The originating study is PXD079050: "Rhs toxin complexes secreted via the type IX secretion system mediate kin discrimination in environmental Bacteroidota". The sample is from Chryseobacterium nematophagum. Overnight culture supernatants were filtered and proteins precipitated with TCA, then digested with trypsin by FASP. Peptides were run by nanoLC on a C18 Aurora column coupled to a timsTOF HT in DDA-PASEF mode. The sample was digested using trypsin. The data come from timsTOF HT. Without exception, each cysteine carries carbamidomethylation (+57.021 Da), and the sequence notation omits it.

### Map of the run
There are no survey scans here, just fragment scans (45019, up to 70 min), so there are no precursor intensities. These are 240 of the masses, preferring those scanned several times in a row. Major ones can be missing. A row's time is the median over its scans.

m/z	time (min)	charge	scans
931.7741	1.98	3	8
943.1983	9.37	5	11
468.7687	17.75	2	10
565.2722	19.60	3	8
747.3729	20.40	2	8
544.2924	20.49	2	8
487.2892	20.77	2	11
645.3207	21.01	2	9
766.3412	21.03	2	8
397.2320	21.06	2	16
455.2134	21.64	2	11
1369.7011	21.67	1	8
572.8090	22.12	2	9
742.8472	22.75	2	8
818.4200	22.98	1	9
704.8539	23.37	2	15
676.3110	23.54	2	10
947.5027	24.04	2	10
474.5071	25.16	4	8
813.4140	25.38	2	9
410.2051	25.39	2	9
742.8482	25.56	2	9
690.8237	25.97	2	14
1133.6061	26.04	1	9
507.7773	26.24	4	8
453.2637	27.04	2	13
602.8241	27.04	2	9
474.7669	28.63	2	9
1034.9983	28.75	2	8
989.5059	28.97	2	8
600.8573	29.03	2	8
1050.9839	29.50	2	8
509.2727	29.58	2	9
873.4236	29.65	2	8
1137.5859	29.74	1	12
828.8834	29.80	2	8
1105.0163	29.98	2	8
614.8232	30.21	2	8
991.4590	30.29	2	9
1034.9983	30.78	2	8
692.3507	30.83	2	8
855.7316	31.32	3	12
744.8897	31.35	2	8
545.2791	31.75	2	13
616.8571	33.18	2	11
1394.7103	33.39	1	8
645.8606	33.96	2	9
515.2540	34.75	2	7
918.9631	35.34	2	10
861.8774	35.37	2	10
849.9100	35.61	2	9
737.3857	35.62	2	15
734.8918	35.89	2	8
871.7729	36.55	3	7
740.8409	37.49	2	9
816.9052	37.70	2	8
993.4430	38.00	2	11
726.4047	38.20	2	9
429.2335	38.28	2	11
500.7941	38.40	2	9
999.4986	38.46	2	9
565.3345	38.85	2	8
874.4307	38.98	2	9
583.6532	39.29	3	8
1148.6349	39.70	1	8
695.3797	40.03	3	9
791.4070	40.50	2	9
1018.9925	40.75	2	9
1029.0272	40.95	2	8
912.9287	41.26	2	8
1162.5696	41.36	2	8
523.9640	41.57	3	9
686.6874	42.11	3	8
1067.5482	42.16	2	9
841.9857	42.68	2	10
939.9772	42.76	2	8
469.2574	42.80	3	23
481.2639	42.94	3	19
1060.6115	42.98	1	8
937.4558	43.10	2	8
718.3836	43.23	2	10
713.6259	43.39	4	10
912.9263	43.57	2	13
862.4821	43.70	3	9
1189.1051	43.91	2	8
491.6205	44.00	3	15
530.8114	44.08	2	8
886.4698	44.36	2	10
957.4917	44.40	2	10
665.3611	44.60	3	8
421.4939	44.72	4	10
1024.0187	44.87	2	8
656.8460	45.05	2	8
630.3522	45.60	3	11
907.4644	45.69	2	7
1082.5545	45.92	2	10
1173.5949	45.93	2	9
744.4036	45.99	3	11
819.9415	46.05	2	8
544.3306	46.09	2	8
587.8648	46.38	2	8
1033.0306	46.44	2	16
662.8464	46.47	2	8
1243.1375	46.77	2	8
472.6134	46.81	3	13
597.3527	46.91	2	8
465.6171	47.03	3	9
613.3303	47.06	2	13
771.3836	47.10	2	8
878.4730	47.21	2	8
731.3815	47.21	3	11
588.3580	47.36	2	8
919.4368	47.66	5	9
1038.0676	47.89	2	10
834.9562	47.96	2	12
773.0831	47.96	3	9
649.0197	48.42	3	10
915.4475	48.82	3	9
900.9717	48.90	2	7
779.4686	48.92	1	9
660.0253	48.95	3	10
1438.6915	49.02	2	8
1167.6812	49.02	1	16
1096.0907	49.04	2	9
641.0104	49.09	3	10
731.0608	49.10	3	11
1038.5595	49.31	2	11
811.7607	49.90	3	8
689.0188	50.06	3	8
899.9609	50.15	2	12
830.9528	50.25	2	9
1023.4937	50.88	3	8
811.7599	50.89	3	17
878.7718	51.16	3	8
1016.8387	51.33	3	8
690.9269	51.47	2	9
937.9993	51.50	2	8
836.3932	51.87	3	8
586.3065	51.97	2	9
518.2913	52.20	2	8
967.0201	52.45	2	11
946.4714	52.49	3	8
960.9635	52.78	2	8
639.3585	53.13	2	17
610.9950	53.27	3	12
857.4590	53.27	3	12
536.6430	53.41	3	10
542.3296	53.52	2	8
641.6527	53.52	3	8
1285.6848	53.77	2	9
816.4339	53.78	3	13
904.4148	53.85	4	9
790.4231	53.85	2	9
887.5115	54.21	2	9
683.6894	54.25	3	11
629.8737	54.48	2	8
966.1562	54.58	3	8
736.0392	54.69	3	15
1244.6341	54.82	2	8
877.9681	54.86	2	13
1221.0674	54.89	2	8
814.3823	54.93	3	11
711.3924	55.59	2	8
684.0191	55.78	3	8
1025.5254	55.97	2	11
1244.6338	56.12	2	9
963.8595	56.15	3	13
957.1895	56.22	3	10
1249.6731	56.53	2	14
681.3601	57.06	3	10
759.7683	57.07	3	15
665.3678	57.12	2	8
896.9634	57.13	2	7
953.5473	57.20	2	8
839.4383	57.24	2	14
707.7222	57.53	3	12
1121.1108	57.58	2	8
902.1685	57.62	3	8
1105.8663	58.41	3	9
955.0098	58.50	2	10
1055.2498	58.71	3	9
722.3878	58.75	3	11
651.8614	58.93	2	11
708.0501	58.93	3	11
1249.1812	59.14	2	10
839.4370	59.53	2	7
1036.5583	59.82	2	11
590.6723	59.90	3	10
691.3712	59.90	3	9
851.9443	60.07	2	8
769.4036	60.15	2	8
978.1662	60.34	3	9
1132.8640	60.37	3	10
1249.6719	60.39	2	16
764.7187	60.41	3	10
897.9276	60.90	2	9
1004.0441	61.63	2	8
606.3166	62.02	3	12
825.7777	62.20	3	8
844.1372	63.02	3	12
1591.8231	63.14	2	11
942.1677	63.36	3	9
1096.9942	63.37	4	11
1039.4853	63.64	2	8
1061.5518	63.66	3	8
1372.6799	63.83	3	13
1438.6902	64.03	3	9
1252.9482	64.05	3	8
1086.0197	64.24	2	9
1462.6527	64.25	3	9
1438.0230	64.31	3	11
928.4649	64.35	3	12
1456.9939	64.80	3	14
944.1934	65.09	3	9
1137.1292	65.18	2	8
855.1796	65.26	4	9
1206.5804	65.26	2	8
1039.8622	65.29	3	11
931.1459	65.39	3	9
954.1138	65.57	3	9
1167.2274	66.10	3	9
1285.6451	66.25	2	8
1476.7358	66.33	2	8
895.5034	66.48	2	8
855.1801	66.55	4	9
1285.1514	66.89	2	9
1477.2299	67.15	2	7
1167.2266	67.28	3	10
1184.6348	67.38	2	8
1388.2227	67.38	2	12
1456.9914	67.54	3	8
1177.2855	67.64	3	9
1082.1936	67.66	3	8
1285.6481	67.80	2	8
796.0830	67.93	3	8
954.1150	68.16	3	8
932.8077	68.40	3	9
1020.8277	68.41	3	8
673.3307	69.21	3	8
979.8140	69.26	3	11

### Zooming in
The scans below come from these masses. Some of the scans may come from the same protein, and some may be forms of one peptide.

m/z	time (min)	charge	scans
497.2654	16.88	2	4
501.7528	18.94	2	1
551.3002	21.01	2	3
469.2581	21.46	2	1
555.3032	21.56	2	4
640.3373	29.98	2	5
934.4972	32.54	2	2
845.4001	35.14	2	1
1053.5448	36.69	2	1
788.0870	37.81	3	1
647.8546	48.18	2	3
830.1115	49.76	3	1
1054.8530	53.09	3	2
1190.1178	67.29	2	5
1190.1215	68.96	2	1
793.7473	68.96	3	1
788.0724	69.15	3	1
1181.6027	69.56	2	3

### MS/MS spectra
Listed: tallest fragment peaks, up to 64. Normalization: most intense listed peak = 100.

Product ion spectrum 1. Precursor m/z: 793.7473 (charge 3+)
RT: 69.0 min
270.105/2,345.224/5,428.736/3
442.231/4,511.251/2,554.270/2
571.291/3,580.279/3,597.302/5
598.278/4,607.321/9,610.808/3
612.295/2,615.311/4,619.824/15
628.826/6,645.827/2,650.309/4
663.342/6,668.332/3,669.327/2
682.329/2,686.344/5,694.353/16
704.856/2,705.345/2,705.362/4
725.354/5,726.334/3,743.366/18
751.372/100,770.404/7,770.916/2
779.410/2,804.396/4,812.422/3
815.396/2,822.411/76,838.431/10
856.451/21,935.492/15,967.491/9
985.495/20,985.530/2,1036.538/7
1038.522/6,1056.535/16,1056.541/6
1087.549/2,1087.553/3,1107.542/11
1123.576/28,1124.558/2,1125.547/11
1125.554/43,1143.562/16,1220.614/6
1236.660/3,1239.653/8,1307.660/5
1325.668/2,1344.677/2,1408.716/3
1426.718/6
Candidates:
* QLGGSATAGLEASISTLAGSFDAVR (prob. 99%)
Protein: Thiol-activated cytolysin (D1632_04090, A0A3M7LEM4)
Peak annotations:
270.105/2 [?],345.224/5 [y3],428.736/3 [?]
442.231/4 [?],511.251/2 [?],554.270/2 [?]
571.291/3 [?],580.279/3 [?],597.302/5 [b7-H2O]
598.278/4 [b7-NH3],607.321/9 [y5],610.808/3 [?]
612.295/2 [?],615.311/4 [b7],619.824/15 [?]
628.826/6 [?],645.827/2 [?],650.309/4 [?]
663.342/6 [?],668.332/3 [b8-H2O],669.327/2 [b8-NH3]
682.329/2 [?],686.344/5 [b8],694.353/16 [y6]
704.856/2 [?],705.345/2 [?],705.362/4 [?]
725.354/5 [b9-H2O],726.334/3 [b9-NH3],743.366/18 [b9]
751.372/100 [y7],770.404/7 [?],770.916/2 [?]
779.410/2 [?],804.396/4 [y8-H2O],812.422/3 [?]
815.396/2 [?],822.411/76 [y8],838.431/10 [b10-H2O]
856.451/21 [b10],935.492/15 [y9],967.491/9 [b11-H2O]
985.495/20 [b11],985.530/2 [?],1036.538/7 [y10]
1038.522/6 [b12-H2O],1056.535/16 [b12],1056.541/6 [?]
1087.549/2 [?],1087.553/3 [?],1107.542/11 [?]
1123.576/28 [y11],1124.558/2 [?],1125.547/11 [?]
1125.554/43 [b13-H2O],1143.562/16 [b13],1220.614/6 [?]
1236.660/3 [y12],1239.653/8 [?],1307.660/5 [?]
1325.668/2 [b15-H2O],1344.677/2 [?],1408.716/3 [?]
1426.718/6 [b16-H2O]

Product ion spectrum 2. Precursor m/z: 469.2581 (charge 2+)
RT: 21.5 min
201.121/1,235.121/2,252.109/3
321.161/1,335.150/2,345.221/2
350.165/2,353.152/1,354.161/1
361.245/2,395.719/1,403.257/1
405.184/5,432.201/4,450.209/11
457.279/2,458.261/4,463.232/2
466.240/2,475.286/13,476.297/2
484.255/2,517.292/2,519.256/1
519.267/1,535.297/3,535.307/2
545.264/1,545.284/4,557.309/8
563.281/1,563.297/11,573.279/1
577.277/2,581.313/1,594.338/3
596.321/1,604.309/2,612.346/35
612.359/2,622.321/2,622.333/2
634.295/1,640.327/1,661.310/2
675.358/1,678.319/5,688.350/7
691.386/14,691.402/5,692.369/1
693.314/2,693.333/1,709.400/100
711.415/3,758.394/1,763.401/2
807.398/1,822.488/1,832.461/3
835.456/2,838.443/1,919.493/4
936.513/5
Candidates:
* DLPHNTLK (prob. 99%)
Protein: Thiol-activated cytolysin (D1632_04090, A0A3M7LEM4)
Peak annotations:
201.121/1 [a2],235.121/2 [int. PH],252.109/3 [int. HN]
321.161/1 [?],335.150/2 [?],345.221/2 [?]
350.165/2 [?],353.152/1 [?],354.161/1 [?]
361.245/2 [y3],395.719/1 [?],403.257/1 [?]
405.184/5 [?],432.201/4 [?],450.209/11 [int. PHNT]
457.279/2 [y4-H2O],458.261/4 [y4-NH3],463.232/2 [b4]
466.240/2 [int. HNTL],475.286/13 [y4],476.297/2 [?]
484.255/2 [?],517.292/2 [?],519.256/1 [?]
519.267/1 [?],535.297/3 [?],535.307/2 [?]
545.264/1 [?],545.284/4 [?],557.309/8 [?]
563.281/1 [?],563.297/11 [int. PHNTL],573.279/1 [?]
577.277/2 [b5],581.313/1 [?],594.338/3 [y5-H2O]
596.321/1 [?],604.309/2 [?],612.346/35 [y5]
612.359/2 [?],622.321/2 [?],622.333/2 [?]
634.295/1 [?],640.327/1 [?],661.310/2 [?]
675.358/1 [?],678.319/5 [b6],688.350/7 [?]
691.386/14 [y6-H2O],691.402/5 [?],692.369/1 [y6-NH3]
693.314/2 [?],693.333/1 [?],709.400/100 [y6]
711.415/3 [?],758.394/1 [?],763.401/2 [?]
807.398/1 [?],822.488/1 [y7],832.461/3 [?]
835.456/2 [?],838.443/1 [?],919.493/4 [?]
936.513/5 [?]

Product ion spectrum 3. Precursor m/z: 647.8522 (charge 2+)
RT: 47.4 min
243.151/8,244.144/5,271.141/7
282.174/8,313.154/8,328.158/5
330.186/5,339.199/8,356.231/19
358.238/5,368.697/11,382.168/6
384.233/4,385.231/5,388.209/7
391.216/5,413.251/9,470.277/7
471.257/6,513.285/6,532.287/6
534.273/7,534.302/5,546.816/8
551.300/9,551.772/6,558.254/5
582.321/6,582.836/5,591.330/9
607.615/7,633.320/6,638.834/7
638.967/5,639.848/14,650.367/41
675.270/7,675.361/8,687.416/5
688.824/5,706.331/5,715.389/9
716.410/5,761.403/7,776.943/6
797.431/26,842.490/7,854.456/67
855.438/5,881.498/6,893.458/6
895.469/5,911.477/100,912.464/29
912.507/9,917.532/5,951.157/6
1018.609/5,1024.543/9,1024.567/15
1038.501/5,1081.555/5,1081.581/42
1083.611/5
Candidates:
* GGVGLGGFVQTFR (prob. 99%)
Protein: SusC/RagA family TonB-linked outer membrane protein (D1631_09325, A0A3M7TF19)
Peak annotations:
243.151/8 [?],244.144/5 [?],271.141/7 [b4]
282.174/8 [?],313.154/8 [?],328.158/5 [?]
330.186/5 [?],339.199/8 [?],356.231/19 [?]
358.238/5 [?],368.697/11 [?],382.168/6 [?]
384.233/4 [?],385.231/5 [?],388.209/7 [?]
391.216/5 [?],413.251/9 [?],470.277/7 [?]
471.257/6 [?],513.285/6 [?],532.287/6 [y10-H2O++]
534.273/7 [y4-NH3],534.302/5 [?],546.816/8 [?]
551.300/9 [y4],551.772/6 [?],558.254/5 [?]
582.321/6 [y11-NH3++],582.836/5 [?],591.330/9 [?]
607.615/7 [?],633.320/6 [?],638.834/7 [?]
638.967/5 [?],639.848/14 [?],650.367/41 [y5]
675.270/7 [?],675.361/8 [?],687.416/5 [?]
688.824/5 [?],706.331/5 [?],715.389/9 [?]
716.410/5 [?],761.403/7 [?],776.943/6 [?]
797.431/26 [y6],842.490/7 [?],854.456/67 [y7]
855.438/5 [b10-NH3],881.498/6 [?],893.458/6 [y8-H2O]
895.469/5 [?],911.477/100 [y8],912.464/29 [?]
912.507/9 [?],917.532/5 [?],951.157/6 [?]
1018.609/5 [?],1024.543/9 [?],1024.567/15 [y9]
1038.501/5 [?],1081.555/5 [?],1081.581/42 [y10]
1083.611/5 [?]

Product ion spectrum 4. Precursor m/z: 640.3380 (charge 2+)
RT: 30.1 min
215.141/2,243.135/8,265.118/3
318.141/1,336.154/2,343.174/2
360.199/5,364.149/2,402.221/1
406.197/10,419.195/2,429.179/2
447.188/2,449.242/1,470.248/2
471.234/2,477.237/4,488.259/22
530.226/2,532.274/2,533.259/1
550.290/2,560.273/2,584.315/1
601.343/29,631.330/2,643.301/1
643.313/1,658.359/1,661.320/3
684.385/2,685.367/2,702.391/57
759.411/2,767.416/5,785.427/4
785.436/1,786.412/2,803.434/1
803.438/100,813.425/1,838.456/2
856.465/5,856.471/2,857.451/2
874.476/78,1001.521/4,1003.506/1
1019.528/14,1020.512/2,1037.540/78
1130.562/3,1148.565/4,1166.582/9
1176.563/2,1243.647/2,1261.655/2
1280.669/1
Candidates:
* LEYATTLQNAR (prob. 99%)
Protein: Thiol-activated cytolysin (D1632_04090, A0A3M7LEM4)
Peak annotations:
215.141/2 [a2],243.135/8 [b2],265.118/3 [?]
318.141/1 [?],336.154/2 [int. YAT],343.174/2 [y3-NH3]
360.199/5 [y3],364.149/2 [int. EYA],402.221/1 [y7++]
406.197/10 [b3],419.195/2 [?],429.179/2 [?]
447.188/2 [?],449.242/1 [a4],470.248/2 [y4-H2O]
471.234/2 [y4-NH3],477.237/4 [b4],488.259/22 [y4]
530.226/2 [?],532.274/2 [?],533.259/1 [?]
550.290/2 [?],560.273/2 [b5-H2O],584.315/1 [y5-NH3]
601.343/29 [y5],631.330/2 [prec-H2O++],643.301/1 [?]
643.313/1 [?],658.359/1 [?],661.320/3 [b6-H2O]
684.385/2 [y6-H2O],685.367/2 [y6-NH3],702.391/57 [y6]
759.411/2 [?],767.416/5 [?],785.427/4 [y7-H2O]
785.436/1 [?],786.412/2 [y7-NH3],803.434/1 [?]
803.438/100 [y7],813.425/1 [?],838.456/2 [?]
856.465/5 [y8-H2O],856.471/2 [?],857.451/2 [y8-NH3]
874.476/78 [y8],1001.521/4 [?],1003.506/1 [?]
1019.528/14 [y9-H2O],1020.512/2 [y9-NH3],1037.540/78 [y9]
1130.562/3 [?],1148.565/4 [y10-H2O],1166.582/9 [y10]
1176.563/2 [?],1243.647/2 [?],1261.655/2 [?]
1280.669/1 [?]

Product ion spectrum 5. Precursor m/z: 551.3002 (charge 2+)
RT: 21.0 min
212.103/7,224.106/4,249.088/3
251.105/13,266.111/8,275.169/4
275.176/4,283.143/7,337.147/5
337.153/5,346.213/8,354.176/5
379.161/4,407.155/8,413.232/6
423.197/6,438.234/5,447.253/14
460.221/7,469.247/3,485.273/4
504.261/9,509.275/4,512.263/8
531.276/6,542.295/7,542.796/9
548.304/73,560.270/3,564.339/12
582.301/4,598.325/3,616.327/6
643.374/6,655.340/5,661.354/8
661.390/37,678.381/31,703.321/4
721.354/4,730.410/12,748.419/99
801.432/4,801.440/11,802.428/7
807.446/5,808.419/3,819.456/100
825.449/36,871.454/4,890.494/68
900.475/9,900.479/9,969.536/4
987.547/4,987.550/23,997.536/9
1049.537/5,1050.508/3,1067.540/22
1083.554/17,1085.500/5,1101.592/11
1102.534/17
Candidates:
* NPAASITTAQK (prob. 99%)
Protein: Thiol-activated cytolysin (D1632_04090, A0A3M7LEM4)
Peak annotations:
212.103/7 [b2],224.106/4 [?],249.088/3 [?]
251.105/13 [?],266.111/8 [b3-NH3],275.169/4 [y2]
275.176/4 [?],283.143/7 [b3],337.147/5 [?]
337.153/5 [b4-NH3],346.213/8 [y3],354.176/5 [b4]
379.161/4 [?],407.155/8 [?],413.232/6 [?]
423.197/6 [b5-H2O],438.234/5 [?],447.253/14 [y4]
460.221/7 [?],469.247/3 [?],485.273/4 [y10-H2O++]
504.261/9 [?],509.275/4 [?],512.263/8 [?]
531.276/6 [y5-NH3],542.295/7 [prec-H2O++],542.796/9 [prec-H2O++ isotope]
548.304/73 [y5],560.270/3 [?],564.339/12 [?]
582.301/4 [?],598.325/3 [?],616.327/6 [?]
643.374/6 [y6-H2O],655.340/5 [b7],661.354/8 [?]
661.390/37 [y6],678.381/31 [?],703.321/4 [?]
721.354/4 [?],730.410/12 [y7-H2O],748.419/99 [y7]
801.432/4 [?],801.440/11 [y8-H2O],802.428/7 [y8-NH3]
807.446/5 [?],808.419/3 [?],819.456/100 [y8]
825.449/36 [?],871.454/4 [?],890.494/68 [y9]
900.475/9 [?],900.479/9 [?],969.536/4 [y10-H2O]
987.547/4 [y10],987.550/23 [?],997.536/9 [?]
1049.537/5 [?],1050.508/3 [?],1067.540/22 [?]
1083.554/17 [?],1085.500/5 [?],1101.592/11 [prec]
1102.534/17 [?]

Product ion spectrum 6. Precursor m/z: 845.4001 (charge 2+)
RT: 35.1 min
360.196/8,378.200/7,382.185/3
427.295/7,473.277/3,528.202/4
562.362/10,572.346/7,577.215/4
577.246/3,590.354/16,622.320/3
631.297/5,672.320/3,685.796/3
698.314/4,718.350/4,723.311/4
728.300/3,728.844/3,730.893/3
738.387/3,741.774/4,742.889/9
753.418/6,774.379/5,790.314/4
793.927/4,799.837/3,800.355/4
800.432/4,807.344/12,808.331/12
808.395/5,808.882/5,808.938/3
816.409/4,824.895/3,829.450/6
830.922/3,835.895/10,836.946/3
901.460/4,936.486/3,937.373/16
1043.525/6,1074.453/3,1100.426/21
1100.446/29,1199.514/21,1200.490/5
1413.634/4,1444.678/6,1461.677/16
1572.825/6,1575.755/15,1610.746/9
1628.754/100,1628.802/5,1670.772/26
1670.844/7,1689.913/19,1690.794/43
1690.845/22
Candidates:
* LYTLVYESDENESK (prob. 90%)
Protein: Thiol-activated cytolysin (D1632_04090, A0A3M7LEM4)
Peak annotations:
360.196/8 [?],378.200/7 [b3],382.185/3 [?]
427.295/7 [?],473.277/3 [b4-H2O],528.202/4 [?]
562.362/10 [a5],572.346/7 [b5-H2O],577.215/4 [?]
577.246/3 [?],590.354/16 [b5],622.320/3 [?]
631.297/5 [?],672.320/3 [?],685.796/3 [?]
698.314/4 [y12-H2O++],718.350/4 [?],723.311/4 [?]
728.300/3 [?],728.844/3 [?],730.893/3 [?]
738.387/3 [?],741.774/4 [?],742.889/9 [?]
753.418/6 [b6],774.379/5 [?],790.314/4 [y7-H2O]
793.927/4 [?],799.837/3 [?],800.355/4 [?]
800.432/4 [?],807.344/12 [?],808.331/12 [y7]
808.395/5 [?],808.882/5 [?],808.938/3 [?]
816.409/4 [?],824.895/3 [?],829.450/6 [?]
830.922/3 [?],835.895/10 [?],836.946/3 [?]
901.460/4 [?],936.486/3 [?],937.373/16 [y8]
1043.525/6 [?],1074.453/3 [?],1100.426/21 [?]
1100.446/29 [y9],1199.514/21 [y10],1200.490/5 [?]
1413.634/4 [y12],1444.678/6 [?],1461.677/16 [?]
1572.825/6 [?],1575.755/15 [?],1610.746/9 [?]
1628.754/100 [?],1628.802/5 [?],1670.772/26 [?]
1670.844/7 [?],1689.913/19 [?],1690.794/43 [?]
1690.845/22 [?]

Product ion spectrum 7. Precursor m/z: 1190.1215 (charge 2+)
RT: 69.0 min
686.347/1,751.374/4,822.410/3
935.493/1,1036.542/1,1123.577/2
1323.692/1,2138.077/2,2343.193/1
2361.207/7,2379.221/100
The same neutral mass as scan 1, at another charge and at about the same time. Shared peaks include scan 1's b8, y7, y8, y9, y10 and y11.
Candidates:
* QLGGSATAGLEASISTLAGSFDAVR (prob. 90%)
Protein: Thiol-activated cytolysin (D1632_04090, A0A3M7LEM4)
Peak annotations:
686.347/1 [b8],751.374/4 [y7],822.410/3 [y8]
935.493/1 [y9],1036.542/1 [y10],1123.577/2 [y11]
1323.692/1 [y13],2138.077/2 [y23],2343.193/1 [?]
2361.207/7 [?],2379.221/100 [prec]

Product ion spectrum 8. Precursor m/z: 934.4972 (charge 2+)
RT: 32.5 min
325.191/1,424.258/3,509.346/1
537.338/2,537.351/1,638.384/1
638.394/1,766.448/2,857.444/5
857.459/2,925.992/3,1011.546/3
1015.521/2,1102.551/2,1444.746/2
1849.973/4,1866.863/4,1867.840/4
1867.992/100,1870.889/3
Candidates:
* APGVVITQSGTPGNEATIR (prob. 90%)
Protein: SusC/RagA family TonB-linked outer membrane protein (D1631_09325, A0A3M7TF19)
Peak annotations:
325.191/1 [b4],424.258/3 [b5],509.346/1 [a6]
537.338/2 [b6],537.351/1 [?],638.384/1 [b7]
638.394/1 [?],766.448/2 [b8],857.444/5 [y8]
857.459/2 [?],925.992/3 [prec-NH3++],1011.546/3 [b11]
1015.521/2 [y10],1102.551/2 [y11],1444.746/2 [y14]
1849.973/4 [?],1866.863/4 [?],1867.840/4 [?]
1867.992/100 [prec],1870.889/3 [?]

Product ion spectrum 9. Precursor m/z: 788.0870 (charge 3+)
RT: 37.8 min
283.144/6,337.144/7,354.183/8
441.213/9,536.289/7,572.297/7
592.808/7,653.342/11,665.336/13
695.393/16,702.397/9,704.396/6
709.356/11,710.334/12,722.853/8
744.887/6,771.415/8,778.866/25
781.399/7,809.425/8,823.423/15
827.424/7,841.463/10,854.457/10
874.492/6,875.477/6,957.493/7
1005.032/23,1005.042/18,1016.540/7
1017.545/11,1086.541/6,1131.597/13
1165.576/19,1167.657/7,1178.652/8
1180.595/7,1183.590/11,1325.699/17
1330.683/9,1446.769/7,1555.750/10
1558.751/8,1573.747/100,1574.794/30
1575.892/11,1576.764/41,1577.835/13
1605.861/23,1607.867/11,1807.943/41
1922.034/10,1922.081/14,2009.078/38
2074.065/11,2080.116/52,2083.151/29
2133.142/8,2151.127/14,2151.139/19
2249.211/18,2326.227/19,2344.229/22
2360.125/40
Relative to scan 5, the neutral mass is about 1260.65 Da heavier. Shared peaks include scan 5's b3 and b4. Moved by the same mass: that scan's y6 to 1922.034 (y17 here), y7 to 2009.078 (y18 here), y8 to 2080.116 (y19 here), y9 to 2151.139 (y20 here).
Candidates:
* NPAASITTAQKLEYATTLQNAR (prob. 90%)
Protein: Thiol-activated cytolysin (D1632_04090, A0A3M7LEM4)
Peak annotations:
283.144/6 [b3],337.144/7 [?],354.183/8 [b4]
441.213/9 [b5],536.289/7 [b6-H2O],572.297/7 [?]
592.808/7 [?],653.342/11 [?],665.336/13 [?]
695.393/16 [?],702.397/9 [y6],704.396/6 [y12++]
709.356/11 [?],710.334/12 [?],722.853/8 [?]
744.887/6 [b14++],771.415/8 [b15-H2O++],778.866/25 [?]
781.399/7 [?],809.425/8 [b9-H2O],823.423/15 [?]
827.424/7 [b9],841.463/10 [?],854.457/10 [y15++]
874.492/6 [?],875.477/6 [?],957.493/7 [?]
1005.032/23 [y18++],1005.042/18 [?],1016.540/7 [?]
1017.545/11 [?],1086.541/6 [?],1131.597/13 [?]
1165.576/19 [?],1167.657/7 [?],1178.652/8 [b12-H2O]
1180.595/7 [?],1183.590/11 [?],1325.699/17 [b13]
1330.683/9 [?],1446.769/7 [?],1555.750/10 [?]
1558.751/8 [?],1573.747/100 [?],1574.794/30 [?]
1575.892/11 [?],1576.764/41 [?],1577.835/13 [?]
1605.861/23 [?],1607.867/11 [?],1807.943/41 [?]
1922.034/10 [y17],1922.081/14 [?],2009.078/38 [y18]
2074.065/11 [?],2080.116/52 [y19],2083.151/29 [?]
2133.142/8 [y20-H2O],2151.127/14 [?],2151.139/19 [y20]
2249.211/18 [?],2326.227/19 [?],2344.229/22 [?]
2360.125/40 [?]

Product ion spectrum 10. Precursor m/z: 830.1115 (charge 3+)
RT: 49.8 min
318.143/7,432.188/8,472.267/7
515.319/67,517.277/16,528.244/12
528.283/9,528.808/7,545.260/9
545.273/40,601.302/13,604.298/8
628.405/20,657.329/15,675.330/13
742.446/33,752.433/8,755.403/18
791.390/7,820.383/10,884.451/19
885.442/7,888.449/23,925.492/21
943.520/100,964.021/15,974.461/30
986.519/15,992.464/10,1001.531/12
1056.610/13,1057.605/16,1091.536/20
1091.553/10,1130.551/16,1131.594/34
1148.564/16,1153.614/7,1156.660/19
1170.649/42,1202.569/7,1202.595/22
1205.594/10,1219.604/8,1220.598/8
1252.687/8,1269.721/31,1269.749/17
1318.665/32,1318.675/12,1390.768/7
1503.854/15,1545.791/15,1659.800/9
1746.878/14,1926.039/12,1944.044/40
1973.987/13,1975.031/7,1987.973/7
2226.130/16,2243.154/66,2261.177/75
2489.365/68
Candidates:
* INPGYPIEYTAVNINSNLPATVK (prob. 99%)
Protein: Thiol-activated cytolysin (D1632_04090, A0A3M7LEM4)
Peak annotations:
318.143/7 [int. PGY],432.188/8 [int. NPGY],472.267/7 [y9++]
515.319/67 [y5],517.277/16 [a5],528.244/12 [b5-NH3]
528.283/9 [int. PGYPI],528.808/7 [y10++],545.260/9 [?]
545.273/40 [b5],601.302/13 [?],604.298/8 [int. PIEYT]
628.405/20 [y6],657.329/15 [int. PGYPIE],675.330/13 [?]
742.446/33 [y7],752.433/8 [?],755.403/18 [b7]
791.390/7 [?],820.383/10 [?],884.451/19 [b8]
885.442/7 [?],888.449/23 [?],925.492/21 [?]
943.520/100 [y9],964.021/15 [y18-NH3++],974.461/30 [?]
986.519/15 [?],992.464/10 [?],1001.531/12 [?]
1056.610/13 [y10],1057.605/16 [y10 isotope],1091.536/20 [?]
1091.553/10 [?],1130.551/16 [b10-H2O],1131.594/34 [?]
1148.564/16 [b10],1153.614/7 [y11-NH3],1156.660/19 [?]
1170.649/42 [y11],1202.569/7 [b11-NH3],1202.595/22 [?]
1205.594/10 [?],1219.604/8 [b11],1220.598/8 [b11 isotope]
1252.687/8 [y12-NH3],1269.721/31 [y12],1269.749/17 [?]
1318.665/32 [b12],1318.675/12 [?],1390.768/7 [?]
1503.854/15 [?],1545.791/15 [b14],1659.800/9 [?]
1746.878/14 [b16],1926.039/12 [y18-H2O],1944.044/40 [y18]
1973.987/13 [b18],1975.031/7 [?],1987.973/7 [?]
2226.130/16 [b21-NH3],2243.154/66 [b21],2261.177/75 [y21]
2489.365/68 [?]

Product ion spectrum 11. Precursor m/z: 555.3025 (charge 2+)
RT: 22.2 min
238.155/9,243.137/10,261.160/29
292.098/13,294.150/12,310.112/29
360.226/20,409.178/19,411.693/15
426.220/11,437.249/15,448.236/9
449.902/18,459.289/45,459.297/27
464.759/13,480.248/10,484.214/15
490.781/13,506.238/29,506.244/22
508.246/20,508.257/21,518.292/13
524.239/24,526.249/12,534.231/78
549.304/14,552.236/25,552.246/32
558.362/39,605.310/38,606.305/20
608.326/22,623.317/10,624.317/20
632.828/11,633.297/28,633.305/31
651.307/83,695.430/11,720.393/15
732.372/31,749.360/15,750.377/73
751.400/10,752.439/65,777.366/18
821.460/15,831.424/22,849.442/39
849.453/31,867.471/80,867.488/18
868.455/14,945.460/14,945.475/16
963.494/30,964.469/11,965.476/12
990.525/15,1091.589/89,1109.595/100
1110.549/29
Candidates:
* ELDGHVVVNK (prob. 99%)
Protein: SusC/RagA family TonB-linked outer membrane protein (D1631_09325, A0A3M7TF19)
Peak annotations:
238.155/9 [?],243.137/10 [b2],261.160/29 [y2]
292.098/13 [?],294.150/12 [?],310.112/29 [?]
360.226/20 [y3],409.178/19 [?],411.693/15 [?]
426.220/11 [?],437.249/15 [?],448.236/9 [?]
449.902/18 [?],459.289/45 [y4],459.297/27 [?]
464.759/13 [?],480.248/10 [?],484.214/15 [?]
490.781/13 [y9++],506.238/29 [?],506.244/22 [?]
508.246/20 [?],508.257/21 [?],518.292/13 [?]
524.239/24 [?],526.249/12 [?],534.231/78 [b5-H2O]
549.304/14 [?],552.236/25 [?],552.246/32 [b5]
558.362/39 [y5],605.310/38 [?],606.305/20 [?]
608.326/22 [?],623.317/10 [a6],624.317/20 [?]
632.828/11 [?],633.297/28 [b6-H2O],633.305/31 [?]
651.307/83 [b6],695.430/11 [y6],720.393/15 [?]
732.372/31 [b7-H2O],749.360/15 [?],750.377/73 [b7]
751.400/10 [?],752.439/65 [y7],777.366/18 [?]
821.460/15 [?],831.424/22 [b8-H2O],849.442/39 [b8]
849.453/31 [y8-H2O],867.471/80 [y8],867.488/18 [?]
868.455/14 [?],945.460/14 [?],945.475/16 [b9-H2O]
963.494/30 [b9],964.469/11 [?],965.476/12 [?]
990.525/15 [?],1091.589/89 [?],1109.595/100 [prec]
1110.549/29 [?]

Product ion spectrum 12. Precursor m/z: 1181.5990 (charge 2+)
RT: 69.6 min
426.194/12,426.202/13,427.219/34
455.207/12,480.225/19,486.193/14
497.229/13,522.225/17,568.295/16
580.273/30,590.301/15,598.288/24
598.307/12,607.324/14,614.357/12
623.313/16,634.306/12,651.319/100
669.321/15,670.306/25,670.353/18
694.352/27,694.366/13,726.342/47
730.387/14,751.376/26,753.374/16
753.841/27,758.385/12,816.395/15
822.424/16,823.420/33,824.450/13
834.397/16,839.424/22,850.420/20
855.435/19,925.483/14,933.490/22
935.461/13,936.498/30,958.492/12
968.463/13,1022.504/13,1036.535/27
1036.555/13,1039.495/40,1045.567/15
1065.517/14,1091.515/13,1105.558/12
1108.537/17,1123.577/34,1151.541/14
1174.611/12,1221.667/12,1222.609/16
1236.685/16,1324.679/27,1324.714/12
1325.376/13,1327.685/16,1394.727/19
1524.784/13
Against scan 1, the neutral mass is about 17.04 Da lighter. The peaks in common include that scan's y5, y6, y7, y8, y10 and y11. Shifted by that mass: scan 1's b7 to 598.288, b8 to 669.321, b9 to 726.342, b10 to 839.424, b11 to 968.463.
Candidates:
* (-17.03)-QLGGSATAGLEASISTLAGSFDAVR (prob. 99%)
Protein: Thiol-activated cytolysin (D1632_04090, A0A3M7LEM4)
Peak annotations:
426.194/12 [?],426.202/13 [b5],427.219/34 [?]
455.207/12 [?],480.225/19 [?],486.193/14 [?]
497.229/13 [b6],522.225/17 [?],568.295/16 [?]
580.273/30 [b7-H2O],590.301/15 [y5-NH3],598.288/24 [b7]
598.307/12 [?],607.324/14 [y5],614.357/12 [?]
623.313/16 [?],634.306/12 [?],651.319/100 [b8-H2O]
669.321/15 [b8],670.306/25 [?],670.353/18 [?]
694.352/27 [y6],694.366/13 [?],726.342/47 [b9]
730.387/14 [?],751.376/26 [y7],753.374/16 [y15-H2O++]
753.841/27 [?],758.385/12 [?],816.395/15 [?]
822.424/16 [y8],823.420/33 [?],824.450/13 [?]
834.397/16 [?],839.424/22 [b10],850.420/20 [?]
855.435/19 [?],925.483/14 [?],933.490/22 [y19++]
935.461/13 [?],936.498/30 [?],958.492/12 [?]
968.463/13 [b11],1022.504/13 [?],1036.535/27 [y10]
1036.555/13 [?],1039.495/40 [b12],1045.567/15 [?]
1065.517/14 [?],1091.515/13 [?],1105.558/12 [y11-H2O]
1108.537/17 [b13-H2O],1123.577/34 [y11],1151.541/14 [?]
1174.611/12 [?],1221.667/12 [?],1222.609/16 [b14-NH3]
1236.685/16 [?],1324.679/27 [?],1324.714/12 [?]
1325.376/13 [?],1327.685/16 [?],1394.727/19 [y14]
1524.784/13 [?]

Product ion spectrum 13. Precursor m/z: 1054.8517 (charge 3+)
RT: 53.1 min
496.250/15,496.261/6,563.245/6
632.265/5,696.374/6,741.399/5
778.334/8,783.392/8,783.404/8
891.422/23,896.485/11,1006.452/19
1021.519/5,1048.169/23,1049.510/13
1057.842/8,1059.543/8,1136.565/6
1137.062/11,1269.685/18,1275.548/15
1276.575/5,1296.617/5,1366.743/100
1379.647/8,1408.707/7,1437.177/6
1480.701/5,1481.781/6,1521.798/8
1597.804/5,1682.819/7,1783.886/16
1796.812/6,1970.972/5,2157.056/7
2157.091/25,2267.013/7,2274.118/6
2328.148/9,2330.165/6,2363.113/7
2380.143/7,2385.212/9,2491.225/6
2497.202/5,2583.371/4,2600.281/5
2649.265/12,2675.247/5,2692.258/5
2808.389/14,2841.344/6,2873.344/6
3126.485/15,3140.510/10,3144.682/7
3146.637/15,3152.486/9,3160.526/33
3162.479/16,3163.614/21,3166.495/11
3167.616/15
Candidates:
* SSYPQSQIDPYITSDNPPLYISTVTYGR (prob. 90%)
Protein: Thiol-activated cytolysin (D1632_04090, A0A3M7LEM4)
Peak annotations:
496.250/15 [y4],496.261/6 [?],563.245/6 [b5]
632.265/5 [b6-H2O],696.374/6 [y6],741.399/5 [?]
778.334/8 [b7],783.392/8 [?],783.404/8 [y7]
891.422/23 [b8],896.485/11 [y8],1006.452/19 [b9]
1021.519/5 [y18-H2O++],1048.169/23 [?],1049.510/13 [?]
1057.842/8 [?],1059.543/8 [y9],1136.565/6 [y20++]
1137.062/11 [y20++ isotope],1269.685/18 [y11],1275.548/15 [?]
1276.575/5 [?],1296.617/5 [?],1366.743/100 [y12]
1379.647/8 [b12],1408.707/7 [?],1437.177/6 [?]
1480.701/5 [b13],1481.781/6 [?],1521.798/8 [?]
1597.804/5 [?],1682.819/7 [y15],1783.886/16 [y16]
1796.812/6 [b16],1970.972/5 [?],2157.056/7 [?]
2157.091/25 [y19],2267.013/7 [b20],2274.118/6 [?]
2328.148/9 [?],2330.165/6 [?],2363.113/7 [b21-NH3]
2380.143/7 [b21],2385.212/9 [y21],2491.225/6 [?]
2497.202/5 [?],2583.371/4 [?],2600.281/5 [y23]
2649.265/12 [b24-H2O],2675.247/5 [?],2692.258/5 [?]
2808.389/14 [y25-NH3],2841.344/6 [?],2873.344/6 [?]
3126.485/15 [?],3140.510/10 [?],3144.682/7 [?]
3146.637/15 [?],3152.486/9 [?],3160.526/33 [?]
3162.479/16 [?],3163.614/21 [?],3166.495/11 [?]
3167.616/15 [?]

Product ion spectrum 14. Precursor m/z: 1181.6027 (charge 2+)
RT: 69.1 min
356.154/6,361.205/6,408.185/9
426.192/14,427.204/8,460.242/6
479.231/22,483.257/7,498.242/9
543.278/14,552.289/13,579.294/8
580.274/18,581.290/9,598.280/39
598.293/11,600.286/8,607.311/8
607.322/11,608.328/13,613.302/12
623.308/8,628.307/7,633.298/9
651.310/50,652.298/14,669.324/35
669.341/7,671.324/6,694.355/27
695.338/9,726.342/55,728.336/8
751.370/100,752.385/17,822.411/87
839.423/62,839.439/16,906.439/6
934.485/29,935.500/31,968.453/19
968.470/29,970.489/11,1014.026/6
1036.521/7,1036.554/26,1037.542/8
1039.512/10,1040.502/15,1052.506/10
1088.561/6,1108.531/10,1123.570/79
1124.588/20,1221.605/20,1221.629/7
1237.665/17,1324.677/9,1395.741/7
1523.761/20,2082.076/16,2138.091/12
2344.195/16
The same precursor as scan 12 and at about the same time. The peaks in common include that scan's b11, b12, y5, y6, y7, y8, y10 and y11.
Candidates:
* (-17.03)-QLGGSATAGLEASISTLAGSFDAVR (prob. 99%)
Protein: Thiol-activated cytolysin (D1632_04090, A0A3M7LEM4)
Peak annotations:
356.154/6 [?],361.205/6 [?],408.185/9 [b5-H2O]
426.192/14 [b5],427.204/8 [?],460.242/6 [?]
479.231/22 [b6-H2O],483.257/7 [?],498.242/9 [?]
543.278/14 [?],552.289/13 [?],579.294/8 [?]
580.274/18 [b7-H2O],581.290/9 [?],598.280/39 [b7]
598.293/11 [?],600.286/8 [?],607.311/8 [?]
607.322/11 [y5],608.328/13 [?],613.302/12 [?]
623.308/8 [?],628.307/7 [?],633.298/9 [?]
651.310/50 [b8-H2O],652.298/14 [b8-NH3],669.324/35 [b8]
669.341/7 [?],671.324/6 [?],694.355/27 [y6]
695.338/9 [?],726.342/55 [b9],728.336/8 [?]
751.370/100 [y7],752.385/17 [?],822.411/87 [y8]
839.423/62 [b10],839.439/16 [?],906.439/6 [?]
934.485/29 [?],935.500/31 [y9],968.453/19 [?]
968.470/29 [b11],970.489/11 [?],1014.026/6 [?]
1036.521/7 [?],1036.554/26 [y10],1037.542/8 [?]
1039.512/10 [b12],1040.502/15 [?],1052.506/10 [?]
1088.561/6 [?],1108.531/10 [b13-H2O],1123.570/79 [y11]
1124.588/20 [?],1221.605/20 [b14-H2O],1221.629/7 [?]
1237.665/17 [?],1324.677/9 [?],1395.741/7 [?]
1523.761/20 [y15],2082.076/16 [?],2138.091/12 [y23]
2344.195/16 [?]

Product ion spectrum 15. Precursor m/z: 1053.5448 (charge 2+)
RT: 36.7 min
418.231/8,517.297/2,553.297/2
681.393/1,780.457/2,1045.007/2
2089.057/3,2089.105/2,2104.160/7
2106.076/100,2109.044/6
Candidates:
* NPIEVKVDAFSSNSTVPSSK (prob. 90%)
Protein: Thiol-activated cytolysin (D1632_04090, A0A3M7LEM4)
Peak annotations:
418.231/8 [y4],517.297/2 [y5],553.297/2 [b5]
681.393/1 [b6],780.457/2 [b7],1045.007/2 [?]
2089.057/3 [?],2089.105/2 [?],2104.160/7 [?]
2106.076/100 [prec],2109.044/6 [?]

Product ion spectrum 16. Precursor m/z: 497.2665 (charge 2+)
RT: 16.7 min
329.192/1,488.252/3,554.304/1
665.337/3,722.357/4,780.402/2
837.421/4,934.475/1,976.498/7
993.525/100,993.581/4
Candidates: unidentified

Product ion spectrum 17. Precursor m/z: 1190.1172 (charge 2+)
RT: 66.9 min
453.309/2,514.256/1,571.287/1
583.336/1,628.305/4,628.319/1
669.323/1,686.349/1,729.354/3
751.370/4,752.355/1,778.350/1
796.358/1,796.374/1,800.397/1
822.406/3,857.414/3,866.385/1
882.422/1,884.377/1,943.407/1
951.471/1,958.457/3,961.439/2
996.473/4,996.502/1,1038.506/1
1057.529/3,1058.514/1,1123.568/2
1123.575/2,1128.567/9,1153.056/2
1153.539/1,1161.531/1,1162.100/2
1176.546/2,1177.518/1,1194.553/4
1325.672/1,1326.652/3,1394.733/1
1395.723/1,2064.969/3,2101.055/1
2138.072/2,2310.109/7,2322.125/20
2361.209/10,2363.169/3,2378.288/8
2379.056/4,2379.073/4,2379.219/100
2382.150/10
Same neutral mass as scan 1, in a different charge state, but 2 min earlier. Recurring here: that scan's b8, y7, y8 and y11.
Candidates:
* QLGGSATAGLEASISTLAGSFDAVR (prob. 90%)
Protein: Thiol-activated cytolysin (D1632_04090, A0A3M7LEM4)
Peak annotations:
453.309/2 [?],514.256/1 [b6],571.287/1 [?]
583.336/1 [?],628.305/4 [?],628.319/1 [?]
669.323/1 [b8-NH3],686.349/1 [b8],729.354/3 [?]
751.370/4 [y7],752.355/1 [?],778.350/1 [?]
796.358/1 [?],796.374/1 [?],800.397/1 [?]
822.406/3 [y8],857.414/3 [?],866.385/1 [?]
882.422/1 [?],884.377/1 [?],943.407/1 [?]
951.471/1 [?],958.457/3 [?],961.439/2 [?]
996.473/4 [?],996.502/1 [?],1038.506/1 [b12-H2O]
1057.529/3 [?],1058.514/1 [?],1123.568/2 [?]
1123.575/2 [y11],1128.567/9 [?],1153.056/2 [?]
1153.539/1 [?],1161.531/1 [?],1162.100/2 [?]
1176.546/2 [?],1177.518/1 [?],1194.553/4 [?]
1325.672/1 [b15-H2O],1326.652/3 [b15-NH3],1394.733/1 [y14]
1395.723/1 [?],2064.969/3 [?],2101.055/1 [?]
2138.072/2 [y23],2310.109/7 [?],2322.125/20 [?]
2361.209/10 [?],2363.169/3 [?],2378.288/8 [?]
2379.056/4 [?],2379.073/4 [?],2379.219/100 [prec]
2382.150/10 [?]

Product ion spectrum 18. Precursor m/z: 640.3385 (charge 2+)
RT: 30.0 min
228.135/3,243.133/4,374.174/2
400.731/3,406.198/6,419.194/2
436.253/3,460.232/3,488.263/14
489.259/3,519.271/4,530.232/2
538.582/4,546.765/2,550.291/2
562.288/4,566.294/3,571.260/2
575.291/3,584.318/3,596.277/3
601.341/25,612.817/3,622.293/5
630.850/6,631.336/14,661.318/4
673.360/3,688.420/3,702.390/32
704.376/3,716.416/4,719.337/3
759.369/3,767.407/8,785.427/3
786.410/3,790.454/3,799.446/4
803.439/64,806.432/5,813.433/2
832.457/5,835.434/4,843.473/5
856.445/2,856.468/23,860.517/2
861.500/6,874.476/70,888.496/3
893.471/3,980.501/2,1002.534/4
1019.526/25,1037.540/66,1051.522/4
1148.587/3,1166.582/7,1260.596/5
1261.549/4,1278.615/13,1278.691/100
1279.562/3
The same precursor as scan 4 and at about the same time. Recurring here: that scan's b3, y4, y5, y6, y7, y8, y9 and y10.
Candidates:
* LEYATTLQNAR (prob. 99%)
Protein: Thiol-activated cytolysin (D1632_04090, A0A3M7LEM4)
Peak annotations:
228.135/3 [?],243.133/4 [b2],374.174/2 [?]
400.731/3 [?],406.198/6 [b3],419.194/2 [?]
436.253/3 [?],460.232/3 [?],488.263/14 [y4]
489.259/3 [?],519.271/4 [y9++],530.232/2 [?]
538.582/4 [?],546.765/2 [?],550.291/2 [?]
562.288/4 [?],566.294/3 [?],571.260/2 [?]
575.291/3 [?],584.318/3 [y5-NH3],596.277/3 [?]
601.341/25 [y5],612.817/3 [?],622.293/5 [?]
630.850/6 [?],631.336/14 [prec-H2O++],661.318/4 [b6-H2O]
673.360/3 [?],688.420/3 [?],702.390/32 [y6]
704.376/3 [?],716.416/4 [?],719.337/3 [?]
759.369/3 [?],767.407/8 [?],785.427/3 [y7-H2O]
786.410/3 [y7-NH3],790.454/3 [?],799.446/4 [?]
803.439/64 [y7],806.432/5 [?],813.433/2 [?]
832.457/5 [?],835.434/4 [?],843.473/5 [?]
856.445/2 [?],856.468/23 [y8-H2O],860.517/2 [?]
861.500/6 [?],874.476/70 [y8],888.496/3 [?]
893.471/3 [?],980.501/2 [?],1002.534/4 [?]
1019.526/25 [y9-H2O],1037.540/66 [y9],1051.522/4 [?]
1148.587/3 [?],1166.582/7 [y10],1260.596/5 [?]
1261.549/4 [?],1278.615/13 [?],1278.691/100 [?]
1279.562/3 [?]
Looks chimeric with: RVEFAITANEK (2+, m/z 639.35): 562.288 is y5; 888.496 is b8; 893.471 is y8; 1002.534 is b9

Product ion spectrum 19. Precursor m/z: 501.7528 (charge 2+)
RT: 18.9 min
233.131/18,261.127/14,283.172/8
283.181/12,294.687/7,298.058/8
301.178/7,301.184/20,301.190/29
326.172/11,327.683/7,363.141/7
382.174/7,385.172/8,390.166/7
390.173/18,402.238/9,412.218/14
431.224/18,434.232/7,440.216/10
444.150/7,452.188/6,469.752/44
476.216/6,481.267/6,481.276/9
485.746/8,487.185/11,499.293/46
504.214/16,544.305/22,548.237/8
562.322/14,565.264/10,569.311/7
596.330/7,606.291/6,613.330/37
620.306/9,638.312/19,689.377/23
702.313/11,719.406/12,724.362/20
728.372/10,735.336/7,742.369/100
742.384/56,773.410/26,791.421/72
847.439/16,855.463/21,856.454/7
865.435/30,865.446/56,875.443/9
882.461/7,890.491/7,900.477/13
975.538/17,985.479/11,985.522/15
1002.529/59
Candidates:
* M(+15.99)IENPTPGK (prob. 99%)
Protein: Thiol-activated cytolysin (D1632_04090, A0A3M7LEM4)
Peak annotations:
233.131/18 [a2],261.127/14 [b2],283.172/8 [?]
283.181/12 [?],294.687/7 [?],298.058/8 [?]
301.178/7 [?],301.184/20 [y3],301.190/29 [?]
326.172/11 [b3-CH4SO],327.683/7 [?],363.141/7 [?]
382.174/7 [?],385.172/8 [?],390.166/7 [b3]
390.173/18 [?],402.238/9 [y4],412.218/14 [?]
431.224/18 [?],434.232/7 [?],440.216/10 [b4-CH4SO]
444.150/7 [?],452.188/6 [?],469.752/44 [prec-CH4SO++]
476.216/6 [a4],481.267/6 [?],481.276/9 [y5-H2O]
485.746/8 [?],487.185/11 [b4-NH3],499.293/46 [y5]
504.214/16 [b4],544.305/22 [?],548.237/8 [?]
562.322/14 [?],565.264/10 [?],569.311/7 [?]
596.330/7 [?],606.291/6 [?],613.330/37 [y6]
620.306/9 [?],638.312/19 [b6-CH4SO],689.377/23 [?]
702.313/11 [b6],719.406/12 [?],724.362/20 [y7-H2O]
728.372/10 [?],735.336/7 [?],742.369/100 [y7]
742.384/56 [?],773.410/26 [?],791.421/72 [?]
847.439/16 [?],855.463/21 [y8],856.454/7 [?]
865.435/30 [?],865.446/56 [?],875.443/9 [?]
882.461/7 [?],890.491/7 [?],900.477/13 [?]
975.538/17 [?],985.479/11 [?],985.522/15 [?]
1002.529/59 [?]

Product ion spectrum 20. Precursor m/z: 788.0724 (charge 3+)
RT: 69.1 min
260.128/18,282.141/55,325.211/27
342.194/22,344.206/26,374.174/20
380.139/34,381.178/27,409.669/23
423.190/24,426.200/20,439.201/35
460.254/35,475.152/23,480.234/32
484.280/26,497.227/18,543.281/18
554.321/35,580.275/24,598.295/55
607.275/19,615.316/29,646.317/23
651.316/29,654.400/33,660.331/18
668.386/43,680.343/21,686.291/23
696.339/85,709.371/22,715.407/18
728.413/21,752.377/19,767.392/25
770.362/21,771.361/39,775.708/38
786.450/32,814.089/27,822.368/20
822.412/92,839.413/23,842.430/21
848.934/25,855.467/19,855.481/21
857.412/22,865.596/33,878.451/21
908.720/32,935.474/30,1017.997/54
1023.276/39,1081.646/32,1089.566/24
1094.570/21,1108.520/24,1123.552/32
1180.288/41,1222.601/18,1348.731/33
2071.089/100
Same neutral mass as scan 14, in a different charge state and at about the same time. Shared peaks include scan 14's b5, b7, b10, y8 and y11.
Candidates:
* (-17.03)-QLGGSATAGLEASISTLAGSFDAVR (prob. 90%)
Protein: Thiol-activated cytolysin (D1632_04090, A0A3M7LEM4)
Peak annotations:
260.128/18 [?],282.141/55 [b3],325.211/27 [?]
342.194/22 [?],344.206/26 [?],374.174/20 [?]
380.139/34 [?],381.178/27 [?],409.669/23 [?]
423.190/24 [?],426.200/20 [b5],439.201/35 [?]
460.254/35 [y4],475.152/23 [?],480.234/32 [?]
484.280/26 [?],497.227/18 [b6],543.281/18 [?]
554.321/35 [?],580.275/24 [b7-H2O],598.295/55 [b7]
607.275/19 [?],615.316/29 [?],646.317/23 [?]
651.316/29 [b8-H2O],654.400/33 [?],660.331/18 [?]
668.386/43 [?],680.343/21 [?],686.291/23 [?]
696.339/85 [?],709.371/22 [?],715.407/18 [?]
728.413/21 [?],752.377/19 [?],767.392/25 [?]
770.362/21 [?],771.361/39 [?],775.708/38 [?]
786.450/32 [?],814.089/27 [?],822.368/20 [?]
822.412/92 [y8],839.413/23 [b10],842.430/21 [?]
848.934/25 [?],855.467/19 [?],855.481/21 [?]
857.412/22 [?],865.596/33 [?],878.451/21 [?]
908.720/32 [?],935.474/30 [y9],1017.997/54 [?]
1023.276/39 [?],1081.646/32 [?],1089.566/24 [?]
1094.570/21 [?],1108.520/24 [b13-H2O],1123.552/32 [y11]
1180.288/41 [?],1222.601/18 [b14-NH3],1348.731/33 [?]
2071.089/100 [?]

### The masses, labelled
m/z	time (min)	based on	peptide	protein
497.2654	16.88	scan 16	no label	-
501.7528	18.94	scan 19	M(+15.99)IENPTPGK	Thiol-activated cytolysin (A0A3M7LEM4)
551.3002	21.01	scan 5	NPAASITTAQK	Thiol-activated cytolysin (A0A3M7LEM4)
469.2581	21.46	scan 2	DLPHNTLK	Thiol-activated cytolysin (A0A3M7LEM4)
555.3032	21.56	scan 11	ELDGHVVVNK	SusC/RagA family TonB-linked outer membrane protein (A0A3M7TF19)
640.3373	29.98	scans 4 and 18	LEYATTLQNAR	Thiol-activated cytolysin (A0A3M7LEM4)
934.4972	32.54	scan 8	APGVVITQSGTPGNEATIR	SusC/RagA family TonB-linked outer membrane protein (A0A3M7TF19)
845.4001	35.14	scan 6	LYTLVYESDENESK	Thiol-activated cytolysin (A0A3M7LEM4)
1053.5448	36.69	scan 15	NPIEVKVDAFSSNSTVPSSK	Thiol-activated cytolysin (A0A3M7LEM4)
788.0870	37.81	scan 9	NPAASITTAQKLEYATTLQNAR	Thiol-activated cytolysin (A0A3M7LEM4)
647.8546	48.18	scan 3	GGVGLGGFVQTFR	SusC/RagA family TonB-linked outer membrane protein (A0A3M7TF19)
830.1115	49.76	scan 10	INPGYPIEYTAVNINSNLPATVK	Thiol-activated cytolysin (A0A3M7LEM4)
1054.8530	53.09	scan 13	SSYPQSQIDPYITSDNPPLYISTVTYGR	Thiol-activated cytolysin (A0A3M7LEM4)
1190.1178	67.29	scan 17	QLGGSATAGLEASISTLAGSFDAVR	Thiol-activated cytolysin (A0A3M7LEM4)
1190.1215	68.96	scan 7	QLGGSATAGLEASISTLAGSFDAVR	Thiol-activated cytolysin (A0A3M7LEM4)
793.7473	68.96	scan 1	QLGGSATAGLEASISTLAGSFDAVR	Thiol-activated cytolysin (A0A3M7LEM4)
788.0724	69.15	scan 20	(-17.03)-QLGGSATAGLEASISTLAGSFDAVR	Thiol-activated cytolysin (A0A3M7LEM4)
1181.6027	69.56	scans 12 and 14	(-17.03)-QLGGSATAGLEASISTLAGSFDAVR	Thiol-activated cytolysin (A0A3M7LEM4)

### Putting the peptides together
- Scans 1, 2, 4, 5, 6, 7, 9, 10, 12, 13, 14, 15, 17, 18, 19 and 20: 10 peptides of Thiol-activated cytolysin (D1632_04090, A0A3M7LEM4). These scans cover residues 118-146, 241-282, 293-314, 319-343, 355-377 and 519-526 of its 538 residues.
- Scans 3, 8 and 11: 3 peptides of SusC/RagA family TonB-linked outer membrane protein (D1631_09325, A0A3M7TF19). These scans cover residues 61-79, 363-372 and 678-690 of its 886 residues.